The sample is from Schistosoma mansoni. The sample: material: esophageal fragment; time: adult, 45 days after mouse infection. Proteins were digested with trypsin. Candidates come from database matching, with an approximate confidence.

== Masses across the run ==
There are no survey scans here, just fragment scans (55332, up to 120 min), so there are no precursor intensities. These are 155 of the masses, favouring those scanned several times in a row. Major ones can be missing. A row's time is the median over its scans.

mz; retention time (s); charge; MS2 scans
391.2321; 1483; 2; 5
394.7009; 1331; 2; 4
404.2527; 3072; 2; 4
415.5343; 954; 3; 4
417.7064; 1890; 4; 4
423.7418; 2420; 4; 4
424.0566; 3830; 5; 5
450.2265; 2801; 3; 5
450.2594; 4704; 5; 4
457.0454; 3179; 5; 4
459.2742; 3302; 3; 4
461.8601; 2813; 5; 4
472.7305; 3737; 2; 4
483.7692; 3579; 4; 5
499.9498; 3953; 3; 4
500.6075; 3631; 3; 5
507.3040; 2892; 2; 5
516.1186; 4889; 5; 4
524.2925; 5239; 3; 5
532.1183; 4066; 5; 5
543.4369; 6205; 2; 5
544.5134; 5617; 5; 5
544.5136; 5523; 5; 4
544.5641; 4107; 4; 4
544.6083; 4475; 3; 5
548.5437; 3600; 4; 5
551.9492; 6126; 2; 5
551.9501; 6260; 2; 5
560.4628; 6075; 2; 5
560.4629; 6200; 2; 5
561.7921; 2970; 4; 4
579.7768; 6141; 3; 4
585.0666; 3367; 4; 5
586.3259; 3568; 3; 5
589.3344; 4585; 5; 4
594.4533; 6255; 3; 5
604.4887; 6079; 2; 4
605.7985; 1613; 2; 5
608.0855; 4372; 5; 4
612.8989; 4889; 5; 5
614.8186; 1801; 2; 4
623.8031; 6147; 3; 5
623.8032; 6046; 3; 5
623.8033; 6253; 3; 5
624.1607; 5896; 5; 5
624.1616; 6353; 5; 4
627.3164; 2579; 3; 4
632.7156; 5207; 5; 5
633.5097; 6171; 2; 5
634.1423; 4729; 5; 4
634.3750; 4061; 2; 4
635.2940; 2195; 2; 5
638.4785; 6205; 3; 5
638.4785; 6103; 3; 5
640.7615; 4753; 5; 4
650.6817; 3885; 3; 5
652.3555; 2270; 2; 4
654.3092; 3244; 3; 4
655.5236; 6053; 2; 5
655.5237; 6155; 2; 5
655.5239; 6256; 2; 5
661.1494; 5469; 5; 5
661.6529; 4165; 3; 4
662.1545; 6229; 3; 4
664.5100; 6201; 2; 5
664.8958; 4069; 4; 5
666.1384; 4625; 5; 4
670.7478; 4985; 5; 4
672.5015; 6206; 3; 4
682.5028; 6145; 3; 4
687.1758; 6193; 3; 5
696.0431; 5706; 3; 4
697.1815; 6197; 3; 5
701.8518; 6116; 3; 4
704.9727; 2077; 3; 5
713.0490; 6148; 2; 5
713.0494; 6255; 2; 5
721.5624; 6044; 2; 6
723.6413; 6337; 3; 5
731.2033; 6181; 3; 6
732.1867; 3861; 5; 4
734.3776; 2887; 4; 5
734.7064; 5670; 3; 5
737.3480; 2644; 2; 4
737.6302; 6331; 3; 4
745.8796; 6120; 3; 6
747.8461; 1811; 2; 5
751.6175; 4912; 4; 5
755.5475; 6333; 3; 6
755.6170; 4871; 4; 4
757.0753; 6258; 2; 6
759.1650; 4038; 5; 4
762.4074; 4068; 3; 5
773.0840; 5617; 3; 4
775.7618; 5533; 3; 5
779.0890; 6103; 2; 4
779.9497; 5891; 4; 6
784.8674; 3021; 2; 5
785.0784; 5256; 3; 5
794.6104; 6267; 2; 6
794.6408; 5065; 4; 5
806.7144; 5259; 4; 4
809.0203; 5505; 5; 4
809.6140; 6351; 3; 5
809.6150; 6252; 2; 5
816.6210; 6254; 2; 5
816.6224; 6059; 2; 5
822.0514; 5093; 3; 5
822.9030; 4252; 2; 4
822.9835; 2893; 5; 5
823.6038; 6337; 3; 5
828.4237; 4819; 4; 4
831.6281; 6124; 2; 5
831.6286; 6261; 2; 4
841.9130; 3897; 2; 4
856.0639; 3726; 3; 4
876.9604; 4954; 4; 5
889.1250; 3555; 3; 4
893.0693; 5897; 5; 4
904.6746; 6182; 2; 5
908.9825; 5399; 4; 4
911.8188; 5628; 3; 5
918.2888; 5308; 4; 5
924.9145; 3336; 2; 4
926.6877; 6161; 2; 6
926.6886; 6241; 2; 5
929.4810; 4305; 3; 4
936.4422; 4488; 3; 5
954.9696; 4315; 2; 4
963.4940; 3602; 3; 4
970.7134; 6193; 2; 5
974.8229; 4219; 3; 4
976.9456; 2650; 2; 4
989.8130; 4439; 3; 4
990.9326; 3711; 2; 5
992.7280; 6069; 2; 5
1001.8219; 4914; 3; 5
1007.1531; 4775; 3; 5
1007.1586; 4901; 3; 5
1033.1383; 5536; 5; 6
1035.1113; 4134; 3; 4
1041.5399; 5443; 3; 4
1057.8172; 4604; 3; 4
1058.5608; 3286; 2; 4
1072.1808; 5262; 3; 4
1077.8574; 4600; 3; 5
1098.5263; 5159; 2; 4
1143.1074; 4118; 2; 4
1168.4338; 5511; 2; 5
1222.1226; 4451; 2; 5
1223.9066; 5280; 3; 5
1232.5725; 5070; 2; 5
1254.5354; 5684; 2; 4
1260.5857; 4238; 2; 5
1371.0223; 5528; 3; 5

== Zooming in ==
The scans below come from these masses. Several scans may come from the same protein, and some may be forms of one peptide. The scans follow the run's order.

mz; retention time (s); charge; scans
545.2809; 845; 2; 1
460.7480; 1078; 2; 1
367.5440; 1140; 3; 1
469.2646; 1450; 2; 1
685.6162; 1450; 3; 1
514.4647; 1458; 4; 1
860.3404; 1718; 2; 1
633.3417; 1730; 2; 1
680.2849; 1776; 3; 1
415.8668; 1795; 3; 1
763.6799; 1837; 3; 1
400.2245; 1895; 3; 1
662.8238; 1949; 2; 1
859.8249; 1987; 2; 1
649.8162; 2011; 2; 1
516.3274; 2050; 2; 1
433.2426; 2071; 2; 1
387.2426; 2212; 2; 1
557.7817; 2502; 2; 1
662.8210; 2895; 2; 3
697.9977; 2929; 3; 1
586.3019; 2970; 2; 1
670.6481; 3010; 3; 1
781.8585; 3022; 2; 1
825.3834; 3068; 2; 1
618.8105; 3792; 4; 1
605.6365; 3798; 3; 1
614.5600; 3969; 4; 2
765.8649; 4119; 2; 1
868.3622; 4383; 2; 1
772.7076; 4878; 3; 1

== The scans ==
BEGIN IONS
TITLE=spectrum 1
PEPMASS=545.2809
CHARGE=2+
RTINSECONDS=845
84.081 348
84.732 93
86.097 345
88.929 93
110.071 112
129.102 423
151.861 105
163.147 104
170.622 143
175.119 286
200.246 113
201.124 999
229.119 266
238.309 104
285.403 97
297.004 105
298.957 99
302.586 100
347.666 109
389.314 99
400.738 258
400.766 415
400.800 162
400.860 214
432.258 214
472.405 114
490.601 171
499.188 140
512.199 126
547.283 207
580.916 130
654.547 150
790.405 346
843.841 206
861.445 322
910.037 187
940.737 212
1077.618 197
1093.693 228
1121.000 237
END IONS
What each peak is: 84.081 = immonium K-NH3, 86.097 = immonium L/I, 175.119 = y1, 201.124 = a2, 229.119 = b2, 432.258 = y3, 547.283 = y4, 790.405 = y6, 861.445 = y7
Putative peptide: DLADKDKER [99%]

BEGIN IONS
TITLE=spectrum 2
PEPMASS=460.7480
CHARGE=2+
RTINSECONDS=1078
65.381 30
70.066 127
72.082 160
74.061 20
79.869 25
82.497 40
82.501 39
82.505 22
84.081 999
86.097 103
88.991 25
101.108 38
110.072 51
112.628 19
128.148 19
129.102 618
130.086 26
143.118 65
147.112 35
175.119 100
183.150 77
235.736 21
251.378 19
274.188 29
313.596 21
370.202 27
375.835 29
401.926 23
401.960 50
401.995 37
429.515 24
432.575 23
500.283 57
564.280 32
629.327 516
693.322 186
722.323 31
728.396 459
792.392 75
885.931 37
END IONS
What each peak is: 72.082 = immonium V, 84.081 = immonium K-NH3, 86.097 = immonium L/I, 101.108 = a1, 175.119 = y1, 500.283 = y4-CH4SO, 564.280 = y4, 629.327 = y5-CH4SO, 693.322 = y5, 728.396 = y6-CH4SO, 792.392 = y6
Putative peptide: KVEELM(+15.99)R [99%]

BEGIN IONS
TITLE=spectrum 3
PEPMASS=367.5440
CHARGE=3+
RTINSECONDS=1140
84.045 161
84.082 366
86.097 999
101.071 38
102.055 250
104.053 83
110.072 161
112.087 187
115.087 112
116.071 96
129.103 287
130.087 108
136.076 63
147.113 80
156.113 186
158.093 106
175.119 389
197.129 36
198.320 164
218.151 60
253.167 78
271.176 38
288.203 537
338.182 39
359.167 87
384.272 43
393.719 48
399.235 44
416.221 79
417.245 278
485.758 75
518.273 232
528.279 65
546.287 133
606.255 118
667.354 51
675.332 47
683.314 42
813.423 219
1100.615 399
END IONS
What each peak is: 84.045 = immonium E-H2O, 86.097 = immonium L/I, 102.055 = immonium E, 112.087 = immonium R-NH3, 158.093 = y1-NH3, 175.119 = y1, 253.167 = b2-NH3, 399.235 = b3, 416.221 = y6(2+), 417.245 = y3, 528.279 = y4-H2O, 546.287 = y4, 667.354 = b5-NH3, 813.423 = y6-H2O, 1100.615 = precursor
Putative peptide: RLEREIER [90%]

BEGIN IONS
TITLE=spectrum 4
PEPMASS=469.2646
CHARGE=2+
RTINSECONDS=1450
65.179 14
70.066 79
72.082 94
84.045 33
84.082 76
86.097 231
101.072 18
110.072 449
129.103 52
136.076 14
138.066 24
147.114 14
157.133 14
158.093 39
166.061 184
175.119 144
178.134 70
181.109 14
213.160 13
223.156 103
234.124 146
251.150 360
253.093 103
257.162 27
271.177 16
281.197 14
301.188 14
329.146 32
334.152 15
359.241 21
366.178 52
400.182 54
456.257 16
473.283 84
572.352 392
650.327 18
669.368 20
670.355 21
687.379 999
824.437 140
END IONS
What each peak is: 72.082 = immonium V, 86.097 = immonium L/I, 110.072 = immonium H, 158.093 = y1-NH3, 175.119 = y1, 223.156 = a2, 251.150 = b2, 253.093 = HD internal, 271.177 = y2-NH3, 329.146 = DVN internal, 359.241 = y3, 366.178 = b3, 400.182 = DVNA internal, 456.257 = y4-NH3, 473.283 = y4, 572.352 = y5, 650.327 = b6, 669.368 = y6-H2O, 670.355 = y6-NH3, 687.379 = y6, 824.437 = y7
Putative peptide: LHDVNALR [99%]

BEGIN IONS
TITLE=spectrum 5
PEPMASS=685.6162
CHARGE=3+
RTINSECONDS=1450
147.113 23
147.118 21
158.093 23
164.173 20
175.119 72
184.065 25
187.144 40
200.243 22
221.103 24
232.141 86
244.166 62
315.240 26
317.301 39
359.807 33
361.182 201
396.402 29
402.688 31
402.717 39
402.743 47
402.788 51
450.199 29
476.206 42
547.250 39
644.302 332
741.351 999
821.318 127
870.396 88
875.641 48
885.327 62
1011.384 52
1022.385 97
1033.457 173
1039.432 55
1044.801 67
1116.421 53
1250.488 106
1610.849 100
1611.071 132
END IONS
What each peak is: 158.093 = y1-NH3, 175.119 = y1, 232.141 = y2, 361.182 = y3, 476.206 = y4, 547.250 = y5, 644.302 = y6, 741.351 = y7, 870.396 = y8, 885.327 = b6, 1022.385 = b7, 1033.457 = y9, 1250.488 = b9-CH4SO
Putative peptide: YRC(+57.02)EM(+15.99)EHYEPPADEGR [99%]

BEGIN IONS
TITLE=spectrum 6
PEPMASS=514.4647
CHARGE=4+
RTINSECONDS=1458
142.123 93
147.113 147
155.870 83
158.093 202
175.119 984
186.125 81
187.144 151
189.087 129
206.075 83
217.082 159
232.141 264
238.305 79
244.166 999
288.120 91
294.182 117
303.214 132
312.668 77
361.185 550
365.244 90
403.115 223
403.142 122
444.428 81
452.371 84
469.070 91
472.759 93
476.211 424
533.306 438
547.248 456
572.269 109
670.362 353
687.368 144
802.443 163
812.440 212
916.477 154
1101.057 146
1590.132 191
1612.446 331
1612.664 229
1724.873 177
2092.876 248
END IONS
The same neutral mass as scan 5, at another charge and at about the same time. Shared peaks include that scan's y1, y2, y3, y4 and y5.
What each peak is: 158.093 = y1-NH3, 175.119 = y1, 232.141 = y2, 361.185 = y3, 476.211 = y4, 547.248 = y5
Putative peptide: YRC(+57.02)EM(+15.99)EHYEPPADEGR [90%]

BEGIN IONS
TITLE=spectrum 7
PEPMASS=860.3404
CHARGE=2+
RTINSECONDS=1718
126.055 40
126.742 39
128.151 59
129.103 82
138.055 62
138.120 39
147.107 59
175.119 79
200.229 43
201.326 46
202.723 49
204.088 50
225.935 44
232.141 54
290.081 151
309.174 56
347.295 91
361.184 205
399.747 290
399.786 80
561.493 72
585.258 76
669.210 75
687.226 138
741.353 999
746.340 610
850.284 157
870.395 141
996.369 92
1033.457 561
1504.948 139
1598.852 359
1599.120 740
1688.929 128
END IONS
Against scan 5, this peptide measures about 335.16 Da lighter. The peaks in common include that scan's y1, y2, y3, y7, y8 and y9. Moved by the same mass: that scan's b7 to 687.226 (b5 here).
What each peak is: 175.119 = y1, 232.141 = y2, 290.081 = b2, 361.184 = y3, 669.210 = b5-H2O, 687.226 = b5, 741.353 = y7, 850.284 = b6, 870.395 = y8, 1033.457 = y9
Putative peptide: C(+57.02)EMEHYEPPADEGR [99%]

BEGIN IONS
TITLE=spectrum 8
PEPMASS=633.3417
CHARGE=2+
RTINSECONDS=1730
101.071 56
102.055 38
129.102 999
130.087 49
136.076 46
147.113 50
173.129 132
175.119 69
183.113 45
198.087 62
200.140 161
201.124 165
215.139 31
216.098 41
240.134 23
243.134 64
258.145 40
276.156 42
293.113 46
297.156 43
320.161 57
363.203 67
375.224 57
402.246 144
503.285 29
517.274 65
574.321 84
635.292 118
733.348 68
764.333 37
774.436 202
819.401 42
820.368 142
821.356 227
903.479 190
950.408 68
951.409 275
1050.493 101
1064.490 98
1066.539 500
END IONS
What each peak is: 101.071 = immonium Q, 102.055 = immonium E, 129.102 = y1-H2O, 130.087 = y1-NH3, 136.076 = immonium Y, 147.113 = y1, 183.113 = b2-NH3, 200.140 = b2, 258.145 = y2-H2O, 276.156 = y2, 363.203 = b3, 375.224 = y3, 503.285 = y4, 574.321 = y5, 774.436 = y7, 903.479 = y8, 1066.539 = y9
Putative peptide: AKYESLAQVEK [99%]

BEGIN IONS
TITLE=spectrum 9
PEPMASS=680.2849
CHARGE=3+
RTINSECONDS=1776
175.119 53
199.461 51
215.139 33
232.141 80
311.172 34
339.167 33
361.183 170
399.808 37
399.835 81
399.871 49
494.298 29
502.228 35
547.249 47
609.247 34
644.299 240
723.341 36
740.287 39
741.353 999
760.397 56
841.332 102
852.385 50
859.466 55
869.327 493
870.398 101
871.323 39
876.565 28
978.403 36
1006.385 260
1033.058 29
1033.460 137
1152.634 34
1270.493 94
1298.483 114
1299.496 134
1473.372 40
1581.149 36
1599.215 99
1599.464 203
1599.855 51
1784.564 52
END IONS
Relative to scan 5, this peptide measures about 15.99 Da lighter. Recurring here: scan 5's y1, y2, y3, y5, y6, y7, y8 and y9. Shifted by that mass: that scan's b6 to 869.327, b7 to 1006.385.
What each peak is: 175.119 = y1, 232.141 = y2, 361.183 = y3, 547.249 = y5, 609.247 = b4, 644.299 = y6, 723.341 = y7-H2O, 740.287 = b5, 741.353 = y7, 841.332 = a6, 852.385 = y8-H2O, 869.327 = b6, 870.398 = y8, 1006.385 = b7, 1033.460 = y9, 1270.493 = a9, 1298.483 = b9, 1299.496 = b9 13C
Putative peptide: YRC(+57.02)EMEHYEPPADEGR [99%]

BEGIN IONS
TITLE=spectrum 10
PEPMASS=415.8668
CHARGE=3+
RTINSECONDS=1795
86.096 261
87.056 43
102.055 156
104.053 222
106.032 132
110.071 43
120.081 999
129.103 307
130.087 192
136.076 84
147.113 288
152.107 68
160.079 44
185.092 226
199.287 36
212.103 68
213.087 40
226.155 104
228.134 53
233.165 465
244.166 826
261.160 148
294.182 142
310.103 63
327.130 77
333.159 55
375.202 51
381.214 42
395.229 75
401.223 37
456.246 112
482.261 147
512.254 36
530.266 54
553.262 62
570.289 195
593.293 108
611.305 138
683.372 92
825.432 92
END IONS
What each peak is: 86.096 = immonium L/I, 87.056 = immonium N, 102.055 = a1, 104.053 = immonium M, 129.103 = y1-H2O, 130.087 = y1-NH3, 147.113 = y1, 456.246 = y4, 553.262 = y5-NH3, 570.289 = y5, 683.372 = y6
Putative peptide: ESSQMINPPDK [75%]; alternatively ESSQMINPDPK [10%]; alternatively something else [15%]
The peaks leave doubt about the order of one residue pair.

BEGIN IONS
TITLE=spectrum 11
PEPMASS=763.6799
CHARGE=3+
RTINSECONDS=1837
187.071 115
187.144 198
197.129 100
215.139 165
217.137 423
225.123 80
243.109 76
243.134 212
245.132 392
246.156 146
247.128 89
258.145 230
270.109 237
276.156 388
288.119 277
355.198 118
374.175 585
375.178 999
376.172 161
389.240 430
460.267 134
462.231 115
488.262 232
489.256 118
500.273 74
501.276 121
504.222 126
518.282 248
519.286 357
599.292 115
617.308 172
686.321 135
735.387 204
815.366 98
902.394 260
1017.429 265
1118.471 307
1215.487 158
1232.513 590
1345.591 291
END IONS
What each peak is: 187.071 = b2, 246.156 = y2, 270.109 = b3-H2O, 288.119 = b3, 462.231 = y4, 599.292 = y5, 686.321 = y6, 815.366 = y7, 902.394 = y8, 1017.429 = y9, 1118.471 = y10, 1215.487 = y11-NH3, 1232.513 = y11, 1345.591 = y12
Putative peptide: ADTIEATNQLNTDSESHSEAR [99%]

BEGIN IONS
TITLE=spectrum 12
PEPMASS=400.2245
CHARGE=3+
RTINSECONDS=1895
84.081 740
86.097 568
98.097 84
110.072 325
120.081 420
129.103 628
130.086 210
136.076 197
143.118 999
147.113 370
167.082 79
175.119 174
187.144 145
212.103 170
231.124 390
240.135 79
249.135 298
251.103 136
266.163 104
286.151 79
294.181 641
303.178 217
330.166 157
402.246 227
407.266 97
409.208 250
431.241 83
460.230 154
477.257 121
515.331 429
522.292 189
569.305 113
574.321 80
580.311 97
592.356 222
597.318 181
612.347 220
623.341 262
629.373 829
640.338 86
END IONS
What each peak is: 84.081 = immonium K-NH3, 86.097 = immonium L/I, 110.072 = immonium H, 120.081 = immonium F, 129.103 = y1-H2O, 130.086 = y1-NH3, 147.113 = y1, 249.135 = b2-NH3, 266.163 = b2, 294.181 = y2, 330.166 = TLD internal, 409.208 = y3, 460.230 = b4-NH3, 477.257 = b4, 522.292 = y4, 623.341 = y5
Putative peptide: KHPNVTLDFK [99%]

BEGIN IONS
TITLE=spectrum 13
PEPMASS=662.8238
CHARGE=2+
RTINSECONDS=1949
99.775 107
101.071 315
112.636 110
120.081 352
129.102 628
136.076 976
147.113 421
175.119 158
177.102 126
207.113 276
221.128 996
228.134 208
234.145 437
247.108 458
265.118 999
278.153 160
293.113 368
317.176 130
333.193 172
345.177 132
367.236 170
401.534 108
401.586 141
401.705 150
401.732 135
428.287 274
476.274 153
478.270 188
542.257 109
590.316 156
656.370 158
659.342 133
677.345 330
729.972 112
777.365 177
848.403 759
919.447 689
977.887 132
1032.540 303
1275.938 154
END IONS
What each peak is: 101.071 = immonium Q, 129.102 = y1-H2O, 136.076 = immonium Y, 147.113 = y1, 228.134 = LN internal, 234.145 = y2, 265.118 = a2, 293.113 = b2, 345.177 = y3-H2O, 476.274 = y4, 590.316 = y5, 659.342 = y6-H2O, 677.345 = y6, 919.447 = y8, 1032.540 = y9
Putative peptide: EYLNQSNLESK [99%]

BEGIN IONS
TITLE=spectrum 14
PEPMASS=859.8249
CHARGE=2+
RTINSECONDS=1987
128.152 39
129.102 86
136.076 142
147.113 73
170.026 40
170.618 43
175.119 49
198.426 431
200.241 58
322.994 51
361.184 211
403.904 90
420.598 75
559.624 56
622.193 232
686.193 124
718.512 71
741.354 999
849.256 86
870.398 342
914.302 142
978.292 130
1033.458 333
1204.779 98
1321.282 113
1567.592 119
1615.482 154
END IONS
What each peak is: 136.076 = immonium Y, 175.119 = y1, 361.184 = y3, 622.193 = b5-CH4SO, 686.193 = b5, 741.354 = y7, 849.256 = b6, 870.398 = y8, 914.302 = b7-CH4SO, 978.292 = b7, 1033.458 = y9
Putative peptide: C(+39.99)EM(+15.99)EHYEPPADEGR [35%]; alternatively something else [65%]

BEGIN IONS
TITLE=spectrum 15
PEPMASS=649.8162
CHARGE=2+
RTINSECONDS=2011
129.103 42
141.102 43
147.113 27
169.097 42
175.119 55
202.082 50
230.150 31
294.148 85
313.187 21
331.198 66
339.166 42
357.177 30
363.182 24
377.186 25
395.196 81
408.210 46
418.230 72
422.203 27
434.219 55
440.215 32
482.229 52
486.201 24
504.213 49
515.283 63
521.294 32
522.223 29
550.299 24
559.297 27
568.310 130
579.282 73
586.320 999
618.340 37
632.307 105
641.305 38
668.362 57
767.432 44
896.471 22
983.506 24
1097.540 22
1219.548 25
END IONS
What each peak is: 129.103 = y1-H2O, 147.113 = y1, 202.082 = b2, 408.210 = y4, 521.294 = y5, 641.305 = precursor-NH3(2+), 668.362 = y6, 767.432 = y7, 896.471 = y8, 983.506 = y9, 1097.540 = y10
Putative peptide: SNNSEVFLSSSK [90%]

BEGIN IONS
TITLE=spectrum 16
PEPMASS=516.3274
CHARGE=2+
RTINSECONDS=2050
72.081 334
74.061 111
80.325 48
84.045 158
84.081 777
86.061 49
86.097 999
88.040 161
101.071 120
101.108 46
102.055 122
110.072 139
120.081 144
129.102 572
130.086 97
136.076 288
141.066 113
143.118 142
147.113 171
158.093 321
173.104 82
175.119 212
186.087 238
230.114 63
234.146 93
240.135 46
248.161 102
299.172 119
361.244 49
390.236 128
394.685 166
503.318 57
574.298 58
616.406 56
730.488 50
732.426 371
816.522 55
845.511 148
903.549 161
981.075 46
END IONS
What each peak is: 72.081 = immonium V, 74.061 = immonium T, 84.081 = immonium K-NH3, 86.097 = immonium L/I, 101.108 = a1, 129.102 = y1-H2O, 130.086 = y1-NH3, 147.113 = y1, 248.161 = y2, 361.244 = y3, 616.406 = y6, 816.522 = y8, 903.549 = y9
Putative peptide: KSSIVGVLTK [99%]
Probably co-isolated: NAITQIGVSK, 2+, precursor 515.80. Ions: 186.087 = b2, 234.146 = y2, 299.172 = b3, 390.236 = y4, 503.318 = y5, 732.426 = y7, 845.511 = y8

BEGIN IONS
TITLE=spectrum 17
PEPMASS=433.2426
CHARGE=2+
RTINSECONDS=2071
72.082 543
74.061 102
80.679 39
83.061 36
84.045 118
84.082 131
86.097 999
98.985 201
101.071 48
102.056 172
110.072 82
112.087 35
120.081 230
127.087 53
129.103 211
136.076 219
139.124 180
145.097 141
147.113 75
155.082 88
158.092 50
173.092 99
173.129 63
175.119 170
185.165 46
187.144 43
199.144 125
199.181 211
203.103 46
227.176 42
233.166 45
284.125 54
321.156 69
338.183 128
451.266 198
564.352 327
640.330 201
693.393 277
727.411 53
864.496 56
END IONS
What each peak is: 74.061 = immonium T, 84.045 = immonium E-H2O, 86.097 = immonium L/I, 102.056 = immonium E, 112.087 = immonium R-NH3, 136.076 = immonium Y, 145.097 = a2, 155.082 = b2-H2O, 158.092 = y1-NH3, 173.092 = b2, 175.119 = y1, 199.181 = LL-CO internal, 227.176 = LL internal, 284.125 = b3-H2O, 321.156 = y2-NH3, 338.183 = y2, 451.266 = y3, 564.352 = y4, 693.393 = y5
Putative peptide: ATELLYR [99%]

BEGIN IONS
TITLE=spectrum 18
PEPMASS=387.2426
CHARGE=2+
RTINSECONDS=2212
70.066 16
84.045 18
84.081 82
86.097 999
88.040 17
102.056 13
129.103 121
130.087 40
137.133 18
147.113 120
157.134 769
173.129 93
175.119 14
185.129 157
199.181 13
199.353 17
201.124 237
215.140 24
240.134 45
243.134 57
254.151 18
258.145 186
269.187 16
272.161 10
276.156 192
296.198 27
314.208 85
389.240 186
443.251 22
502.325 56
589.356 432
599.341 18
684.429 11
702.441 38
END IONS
What each peak is: 84.045 = immonium E-H2O, 84.081 = immonium K-NH3, 86.097 = immonium L/I, 102.056 = immonium E, 129.103 = y1-H2O, 130.087 = y1-NH3, 147.113 = y1, 157.134 = a2, 173.129 = LS-CO internal, 185.129 = b2, 201.124 = LS internal, 215.140 = IE-CO internal, 243.134 = IE internal, 254.151 = b3-H2O, 258.145 = y2-H2O, 272.161 = b3, 276.156 = y2, 296.198 = LSL-H2O internal, 314.208 = LSL internal, 389.240 = y3, 443.251 = SLIE internal, 502.325 = y4, 589.356 = y5, 684.429 = y6-H2O, 702.441 = y6
Putative peptide: ALSLIEK [99%]

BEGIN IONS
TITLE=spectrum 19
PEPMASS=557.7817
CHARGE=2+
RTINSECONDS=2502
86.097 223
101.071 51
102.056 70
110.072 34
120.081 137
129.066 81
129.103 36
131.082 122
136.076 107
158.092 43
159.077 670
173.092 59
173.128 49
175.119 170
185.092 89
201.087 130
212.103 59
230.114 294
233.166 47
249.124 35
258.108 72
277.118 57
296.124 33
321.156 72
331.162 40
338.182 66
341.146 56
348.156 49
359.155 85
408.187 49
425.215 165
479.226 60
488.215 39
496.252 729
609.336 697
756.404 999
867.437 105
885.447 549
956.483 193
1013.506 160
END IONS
What each peak is: 86.097 = immonium L/I, 101.071 = GA-CO internal, 102.056 = immonium E, 120.081 = immonium F, 129.066 = GA internal, 131.082 = a2, 136.076 = immonium Y, 158.092 = y1-NH3, 159.077 = b2, 173.092 = AE-CO internal, 175.119 = y1, 201.087 = AE internal, 212.103 = b3-H2O, 230.114 = b3, 249.124 = EF-CO internal, 258.108 = GAE internal, 277.118 = EF internal, 321.156 = y2-NH3, 331.162 = a4, 338.182 = y2, 341.146 = b4-H2O, 348.156 = AEF internal, 359.155 = b4, 408.187 = y3-NH3, 425.215 = y3, 479.226 = y4-NH3, 488.215 = b5-H2O, 496.252 = y4, 609.336 = y5, 756.404 = y6, 867.437 = y7-H2O, 885.447 = y7, 956.483 = y8, 1013.506 = y9
Putative peptide: TGAEFIASYR [99%]

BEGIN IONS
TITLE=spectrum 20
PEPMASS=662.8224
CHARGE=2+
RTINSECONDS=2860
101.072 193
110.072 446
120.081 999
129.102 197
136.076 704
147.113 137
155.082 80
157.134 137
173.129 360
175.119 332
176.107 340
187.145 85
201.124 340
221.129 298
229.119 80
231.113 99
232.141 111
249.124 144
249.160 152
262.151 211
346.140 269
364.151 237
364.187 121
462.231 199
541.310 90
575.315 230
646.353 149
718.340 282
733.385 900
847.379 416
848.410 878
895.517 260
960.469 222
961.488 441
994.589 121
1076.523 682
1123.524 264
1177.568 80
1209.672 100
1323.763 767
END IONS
What each peak is: 120.081 = immonium F, 175.119 = y1, 221.129 = a2, 229.119 = DL internal, 231.113 = b2-H2O, 249.124 = b2, 262.151 = y2, 346.140 = b3-H2O, 364.151 = b3, 462.231 = y4, 575.315 = y5, 646.353 = y6, 733.385 = y7, 848.410 = y8, 961.488 = y9, 1076.523 = y10, 1177.568 = y11
Putative peptide: FTDLDSAIAESR [99%]
Probably co-isolated: SLYIEEEVEGR, 2+, precursor 662.33. Ions: 201.124 = b2, 232.141 = y2, 364.187 = b3, 718.340 = y6, 847.379 = y7, 960.469 = y8, 1123.524 = y9

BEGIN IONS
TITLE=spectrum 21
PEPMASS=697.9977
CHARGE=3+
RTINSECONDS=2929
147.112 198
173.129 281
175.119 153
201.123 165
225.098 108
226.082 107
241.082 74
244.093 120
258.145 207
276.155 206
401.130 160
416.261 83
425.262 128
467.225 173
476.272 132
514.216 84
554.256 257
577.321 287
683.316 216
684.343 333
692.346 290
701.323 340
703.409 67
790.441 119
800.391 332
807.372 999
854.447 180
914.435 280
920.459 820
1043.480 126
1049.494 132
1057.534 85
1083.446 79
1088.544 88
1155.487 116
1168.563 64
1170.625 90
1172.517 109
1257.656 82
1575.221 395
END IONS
What each peak is: 147.112 = y1, 173.129 = a2, 201.123 = b2, 225.098 = HS internal, 226.082 = NE-H2O internal, 244.093 = NE internal, 258.145 = y2-H2O, 276.155 = y2, 467.225 = b4, 476.272 = y4, 554.256 = b5, 577.321 = y5, 683.316 = b6-H2O, 692.346 = y6, 701.323 = b6, 800.391 = b7, 807.372 = y7, 914.435 = b8, 920.459 = y8, 1043.480 = b9, 1049.494 = y9, 1155.487 = b10-NH3, 1172.517 = b10
Putative peptide: SLEHSFVNEELDDTSIEK [99%]

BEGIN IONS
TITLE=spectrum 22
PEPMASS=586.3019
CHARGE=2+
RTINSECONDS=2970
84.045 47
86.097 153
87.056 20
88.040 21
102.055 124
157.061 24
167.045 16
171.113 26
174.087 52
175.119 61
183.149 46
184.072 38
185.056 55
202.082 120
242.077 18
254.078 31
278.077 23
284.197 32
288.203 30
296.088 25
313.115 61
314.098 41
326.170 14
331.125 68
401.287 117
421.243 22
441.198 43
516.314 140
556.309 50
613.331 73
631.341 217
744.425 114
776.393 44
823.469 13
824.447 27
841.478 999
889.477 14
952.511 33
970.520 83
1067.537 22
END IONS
What each peak is: 84.045 = immonium E-H2O, 86.097 = immonium L/I, 87.056 = a1, 88.040 = immonium D, 102.055 = immonium E, 174.087 = a2, 175.119 = y1, 184.072 = b2-H2O, 185.056 = b2-NH3, 202.082 = b2, 288.203 = y2, 313.115 = b3-H2O, 314.098 = b3-NH3, 326.170 = PID internal, 331.125 = b3, 401.287 = y3, 421.243 = y7(2+), 441.198 = PIDD internal, 516.314 = y4, 613.331 = y5-H2O, 631.341 = y5, 744.425 = y6, 823.469 = y7-H2O, 824.447 = y7-NH3, 841.478 = y7, 952.511 = y8-H2O, 970.520 = y8
Putative peptide: NSEPIDDILR [99%]

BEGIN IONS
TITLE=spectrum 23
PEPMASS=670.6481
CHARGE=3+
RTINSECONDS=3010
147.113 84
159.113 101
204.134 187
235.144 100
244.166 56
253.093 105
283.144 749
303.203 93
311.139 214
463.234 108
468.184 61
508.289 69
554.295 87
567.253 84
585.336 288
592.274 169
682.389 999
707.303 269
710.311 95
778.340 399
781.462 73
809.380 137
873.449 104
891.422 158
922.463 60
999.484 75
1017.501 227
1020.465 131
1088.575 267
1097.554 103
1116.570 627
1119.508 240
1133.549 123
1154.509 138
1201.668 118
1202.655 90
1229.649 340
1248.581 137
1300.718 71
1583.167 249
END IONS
What each peak is: 147.113 = y1, 204.134 = y2, 283.144 = a2, 303.203 = y3, 311.139 = b2, 463.234 = y4, 468.184 = SQHD internal, 592.274 = y5, 707.303 = y6, 778.340 = y7, 891.422 = y8, 1020.465 = y9, 1119.508 = b9, 1133.549 = y10, 1248.581 = y11
Putative peptide: FYVSQHDLEIADEC(+57.02)VGK [99%]
Probably co-isolated: VYELRPDGSVIVPPGGNLK, 3+, precursor 670.71. Ions: 585.336 = y6, 682.389 = y7, 781.462 = y8, 873.449 = b7, 1017.501 = b9, 1116.570 = b10, 1229.649 = b11

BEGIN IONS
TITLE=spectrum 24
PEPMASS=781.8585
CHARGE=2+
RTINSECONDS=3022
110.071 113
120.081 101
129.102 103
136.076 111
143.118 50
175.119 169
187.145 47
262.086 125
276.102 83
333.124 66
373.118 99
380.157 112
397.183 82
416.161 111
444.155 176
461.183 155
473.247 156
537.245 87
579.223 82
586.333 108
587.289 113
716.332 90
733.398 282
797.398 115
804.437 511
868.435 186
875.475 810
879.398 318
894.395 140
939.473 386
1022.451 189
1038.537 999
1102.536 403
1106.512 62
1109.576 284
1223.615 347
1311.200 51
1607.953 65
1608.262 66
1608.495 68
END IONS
What each peak is: 120.081 = immonium F, 136.076 = immonium Y, 175.119 = y1, 276.102 = b3, 333.124 = AM(+15.99)N internal, 373.118 = b4-NH3, 397.183 = b5-CH4SO, 444.155 = b5-NH3, 461.183 = b5, 473.247 = y4-CH4SO, 537.245 = y4, 586.333 = y5-CH4SO, 587.289 = y10(2+), 733.398 = y6-CH4SO, 797.398 = y6, 804.437 = y7-CH4SO, 868.435 = y7, 875.475 = y8-CH4SO, 939.473 = y8, 1038.537 = y9-CH4SO, 1102.536 = y9, 1109.576 = y10-CH4SO, 1223.615 = y11-CH4SO
Putative peptide: GAM(+15.99)NAYAAFLQSM(+15.99)R [99%]

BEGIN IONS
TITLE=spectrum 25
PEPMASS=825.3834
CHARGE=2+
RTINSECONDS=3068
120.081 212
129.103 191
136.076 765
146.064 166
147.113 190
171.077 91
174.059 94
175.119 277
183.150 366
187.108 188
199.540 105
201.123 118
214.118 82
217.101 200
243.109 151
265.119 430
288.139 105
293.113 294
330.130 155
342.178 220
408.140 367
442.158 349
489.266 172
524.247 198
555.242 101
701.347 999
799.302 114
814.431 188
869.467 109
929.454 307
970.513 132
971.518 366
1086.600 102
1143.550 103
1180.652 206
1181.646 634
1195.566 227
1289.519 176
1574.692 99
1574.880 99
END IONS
What each peak is: 129.103 = y1-H2O, 136.076 = immonium Y, 147.113 = y1, 265.119 = a2, 293.113 = b2, 330.130 = DVD internal, 408.140 = b3, 442.158 = PDND internal, 489.266 = y4, 555.242 = PDNDL internal, 701.347 = y6, 814.431 = y7, 929.454 = y8, 1143.550 = y10
Putative peptide: YEDVDVDIPDNDLK [99%]

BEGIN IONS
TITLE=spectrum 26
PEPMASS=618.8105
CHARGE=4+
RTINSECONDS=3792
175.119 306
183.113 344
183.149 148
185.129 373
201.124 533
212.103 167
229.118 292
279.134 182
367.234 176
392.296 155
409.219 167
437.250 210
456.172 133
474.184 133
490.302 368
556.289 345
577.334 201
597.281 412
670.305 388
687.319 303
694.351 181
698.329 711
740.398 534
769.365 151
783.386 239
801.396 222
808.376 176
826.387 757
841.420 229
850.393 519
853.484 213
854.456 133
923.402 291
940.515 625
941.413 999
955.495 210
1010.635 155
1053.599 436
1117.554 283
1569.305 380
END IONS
What each peak is: 175.119 = y1, 201.124 = a2, 229.118 = b2, 409.219 = y3, 556.289 = y4, 670.305 = y5-NH3, 850.393 = y6, 1117.554 = y9
Putative peptide: LDPNKGPM(+15.99)IDKEGPIYMFFSR isolated at M+1 [60%]; alternatively LDPNKGP(+15.99)MIDKEGPIYMFFSR isolated at M+1 [15%]; alternatively LDP(+15.99)NKGPMIDKEGPIYMFFSR isolated at M+1 [15%]; alternatively something else [10%]
Too few site-determining ions to place the modification firmly.

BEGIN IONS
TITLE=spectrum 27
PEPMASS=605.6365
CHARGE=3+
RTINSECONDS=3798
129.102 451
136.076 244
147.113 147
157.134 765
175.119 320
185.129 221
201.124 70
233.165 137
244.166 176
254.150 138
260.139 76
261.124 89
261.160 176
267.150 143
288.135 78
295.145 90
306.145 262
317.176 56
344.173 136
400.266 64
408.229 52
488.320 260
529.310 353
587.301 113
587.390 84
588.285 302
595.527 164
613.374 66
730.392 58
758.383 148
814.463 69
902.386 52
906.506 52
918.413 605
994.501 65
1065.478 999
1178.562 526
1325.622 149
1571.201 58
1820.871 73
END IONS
What each peak is: 129.102 = y1-H2O, 147.113 = y1, 157.134 = a2, 185.129 = b2, 201.124 = LS internal, 233.165 = FL-CO internal, 244.166 = y2, 254.150 = b3-H2O, 261.160 = FL internal, 267.150 = FF-CO internal, 288.135 = SAF-H2O internal, 295.145 = FF internal, 306.145 = SAF internal, 400.266 = y3, 408.229 = FFL internal, 529.310 = y4, 758.383 = y6, 918.413 = y7, 1065.478 = y8, 1178.562 = y9, 1325.622 = y10
Putative peptide: ALSAFFLFC(+57.02)NDERPK [99%]

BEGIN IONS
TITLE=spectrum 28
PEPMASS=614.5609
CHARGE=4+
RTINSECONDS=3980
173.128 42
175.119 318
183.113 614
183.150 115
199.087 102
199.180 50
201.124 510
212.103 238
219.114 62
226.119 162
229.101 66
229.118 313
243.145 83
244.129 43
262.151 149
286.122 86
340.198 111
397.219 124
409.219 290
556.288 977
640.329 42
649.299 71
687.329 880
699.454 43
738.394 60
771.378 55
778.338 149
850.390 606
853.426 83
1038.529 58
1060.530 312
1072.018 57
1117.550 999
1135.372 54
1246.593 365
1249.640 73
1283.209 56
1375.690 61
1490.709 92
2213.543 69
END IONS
What each peak is: 175.119 = y1, 201.124 = a2, 212.103 = PN internal, 229.101 = PM internal, 229.118 = b2, 243.145 = NK internal, 244.129 = DK internal, 262.151 = y2, 286.122 = GPM internal, 340.198 = PNK internal, 397.219 = PNKG internal, 409.219 = y3, 556.288 = y4, 687.329 = y5, 850.390 = y6, 853.426 = b8, 1060.530 = y8, 1117.550 = y9, 1246.593 = y10
Putative peptide: LDPNKGPMIDKEGPIYMFFSR [99%]

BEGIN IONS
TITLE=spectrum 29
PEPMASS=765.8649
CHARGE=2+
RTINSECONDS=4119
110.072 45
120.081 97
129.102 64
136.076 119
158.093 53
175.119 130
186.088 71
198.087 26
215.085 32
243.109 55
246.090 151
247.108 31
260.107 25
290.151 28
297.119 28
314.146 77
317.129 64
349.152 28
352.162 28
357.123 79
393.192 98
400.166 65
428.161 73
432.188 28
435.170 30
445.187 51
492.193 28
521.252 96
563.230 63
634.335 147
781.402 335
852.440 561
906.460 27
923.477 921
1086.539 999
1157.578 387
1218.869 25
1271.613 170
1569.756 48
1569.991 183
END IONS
What each peak is: 120.081 = immonium F, 136.076 = immonium Y, 158.093 = y1-NH3, 175.119 = y1, 186.088 = NA internal, 246.090 = MN internal, 260.107 = b3, 290.151 = AAF internal, 317.129 = AMN internal, 349.152 = NAY internal, 357.123 = b4-NH3, 393.192 = y3, 428.161 = b5-NH3, 445.187 = b5, 521.252 = y4, 634.335 = y5, 781.402 = y6, 852.440 = y7, 923.477 = y8, 1086.539 = y9, 1157.578 = y10, 1271.613 = y11
Putative peptide: GAMNAYAAFLQSMR [99%]

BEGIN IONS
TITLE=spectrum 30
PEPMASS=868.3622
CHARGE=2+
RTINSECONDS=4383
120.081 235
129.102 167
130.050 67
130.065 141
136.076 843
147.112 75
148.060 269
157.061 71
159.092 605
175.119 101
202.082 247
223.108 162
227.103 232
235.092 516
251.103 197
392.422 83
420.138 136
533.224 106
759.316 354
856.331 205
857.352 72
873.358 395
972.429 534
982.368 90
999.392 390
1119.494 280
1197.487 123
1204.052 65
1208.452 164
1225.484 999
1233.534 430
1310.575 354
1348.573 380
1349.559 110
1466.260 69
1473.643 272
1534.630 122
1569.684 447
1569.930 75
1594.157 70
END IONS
What each peak is: 120.081 = immonium F, 130.050 = y1-H2O, 136.076 = immonium Y, 148.060 = y1, 159.092 = immonium W, 202.082 = b2, 223.108 = YS-CO internal, 235.092 = y2, 251.103 = YS internal, 759.316 = y6, 856.331 = y7-NH3, 873.358 = y7, 972.429 = y8, 1119.494 = y9, 1197.487 = a10, 1208.452 = b10-NH3, 1225.484 = b10, 1233.534 = y10, 1348.573 = y11, 1534.630 = y12
Putative peptide: SNWDNFVNPEIYSE plus a sodium ion in place of a proton (+21.982 Da), site not determined [90%]

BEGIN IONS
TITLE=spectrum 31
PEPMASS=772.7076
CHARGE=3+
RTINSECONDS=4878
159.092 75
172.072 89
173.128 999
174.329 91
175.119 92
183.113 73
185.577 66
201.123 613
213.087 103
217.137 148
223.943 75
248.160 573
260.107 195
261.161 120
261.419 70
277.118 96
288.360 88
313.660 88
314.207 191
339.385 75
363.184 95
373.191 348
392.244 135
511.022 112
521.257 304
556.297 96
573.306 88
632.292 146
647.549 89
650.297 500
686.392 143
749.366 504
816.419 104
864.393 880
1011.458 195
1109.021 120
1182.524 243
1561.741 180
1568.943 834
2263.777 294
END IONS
What each peak is: 172.072 = GN internal, 173.128 = a2, 183.113 = b2-H2O, 201.123 = b2, 248.160 = y2, 260.107 = MQ internal, 261.161 = LF internal, 277.118 = FE internal, 314.207 = b3, 363.184 = y3, 373.191 = LMQ internal, 521.257 = y5, 573.306 = b5, 632.292 = y6-H2O, 650.297 = y6, 686.392 = b6, 749.366 = y7, 864.393 = y8, 1011.458 = y9, 1182.524 = y11
Putative peptide: TVLMQLFETAGNFDVEGTDTK [99%]

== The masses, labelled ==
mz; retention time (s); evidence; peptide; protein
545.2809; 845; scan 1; DLADKDKER; HMGB1
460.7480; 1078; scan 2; KVEELM(+15.99)R; RGS domain-containing protein (G4LX25)
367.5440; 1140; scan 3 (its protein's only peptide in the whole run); RLEREIER; Putative goodpasture antigen-binding protein (A0A3Q0KT36) (rests on one peptide)
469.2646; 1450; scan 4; LHDVNALR; RGS domain-containing protein (G4LX25)
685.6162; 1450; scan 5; YRC(+57.02)EM(+15.99)EHYEPPADEGR; HMGB1
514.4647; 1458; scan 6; YRC(+57.02)EM(+15.99)EHYEPPADEGR; HMGB1
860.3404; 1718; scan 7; C(+57.02)EMEHYEPPADEGR; HMGB1
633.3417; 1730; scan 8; AKYESLAQVEK; HMGB1
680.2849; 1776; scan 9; YRC(+57.02)EMEHYEPPADEGR; HMGB1
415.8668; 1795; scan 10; ESSQMINPPDK (uncertain); PH domain-containing protein (A0A5K4FD33), if the peptide is right
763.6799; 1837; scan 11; ADTIEATNQLNTDSESHSEAR; PH domain-containing protein (A0A5K4FD33)
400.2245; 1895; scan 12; KHPNVTLDFK; HMGB1
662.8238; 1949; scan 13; EYLNQSNLESK; PH domain-containing protein (A0A5K4FD33)
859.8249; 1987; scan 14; C(+39.99)EM(+15.99)EHYEPPADEGR (only a guess); HMGB1, if the peptide is right
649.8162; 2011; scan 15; SNNSEVFLSSSK; Hydroxymethylglutaryl-CoA synthase (A0A5K4FCR8)
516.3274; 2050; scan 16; KSSIVGVLTK; Putative peptide chain release factor (G4VBH6)
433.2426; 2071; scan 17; ATELLYR; Hydroxymethylglutaryl-CoA synthase (A0A5K4FCR8)
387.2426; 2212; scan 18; ALSLIEK; RGS domain-containing protein (G4LX25)
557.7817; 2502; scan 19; TGAEFIASYR; Cytochrome b-c1 complex subunit 7 (O01374)
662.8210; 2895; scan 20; FTDLDSAIAESR; PH domain-containing protein (A0A5K4FD33)
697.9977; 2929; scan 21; SLEHSFVNEELDDTSIEK; PH domain-containing protein (A0A5K4FD33)
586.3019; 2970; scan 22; NSEPIDDILR; RGS domain-containing protein (G4LX25)
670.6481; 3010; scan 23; FYVSQHDLEIADEC(+57.02)VGK; Hydroxymethylglutaryl-CoA synthase (A0A5K4FCR8)
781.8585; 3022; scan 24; GAM(+15.99)NAYAAFLQSM(+15.99)R; HMGB1
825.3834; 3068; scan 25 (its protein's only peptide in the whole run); YEDVDVDIPDNDLK; Putative peptide chain release factor (G4VBH5) (rests on one peptide)
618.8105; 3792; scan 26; LDPNKGPM(+15.99)IDKEGPIYMFFSR isolated at M+1 (site uncertain); RGS domain-containing protein (G4LX25)
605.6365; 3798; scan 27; ALSAFFLFC(+57.02)NDERPK; HMGB1
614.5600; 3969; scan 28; LDPNKGPMIDKEGPIYMFFSR; RGS domain-containing protein (G4LX25)
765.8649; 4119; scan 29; GAMNAYAAFLQSMR; HMGB1
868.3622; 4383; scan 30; SNWDNFVNPEIYSE plus a sodium ion in place of a proton (+21.982 Da), site not determined; Cytochrome b-c1 complex subunit 7 (O01374)
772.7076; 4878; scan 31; TVLMQLFETAGNFDVEGTDTK; Hydroxymethylglutaryl-CoA synthase (A0A5K4FCR8)

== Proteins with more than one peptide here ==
- Scans 1, 5, 6, 7, 8, 9, 12, 24, 27 and 29: 7 peptides of High mobility group B1 (HMGB1, Q6RYS1). These scans cover residues 10-23, 29-38, 61-85, 99-113 and 141-151 of its 176 residues. Scan 14 may belong here too.
- Scans 2, 4, 18, 22, 26 and 28: 5 peptides of RGS domain-containing protein (G4LX25). These scans cover residues 12-21, 54-60, 140-146, 156-163 and 251-271 of its 306 residues.
- Scans 11, 13, 20 and 21: 4 peptides of PH domain-containing protein (A0A5K4FD33). These scans cover residues 1538-1570, 2075-2085 and 2364-2381 of its 2626 residues. Scan 10 may belong here too.
- Scans 15, 17, 23 and 31: 4 peptides of Hydroxymethylglutaryl-CoA synthase (A0A5K4FCR8). These scans cover residues 29-45, 105-125, 298-309 and 361-367 of its 514 residues.
- Scans 19 and 30: 2 peptides of Cytochrome b-c1 complex subunit 7 (O01374). These scans cover residues 6-15 and 117-130 of its 130 residues.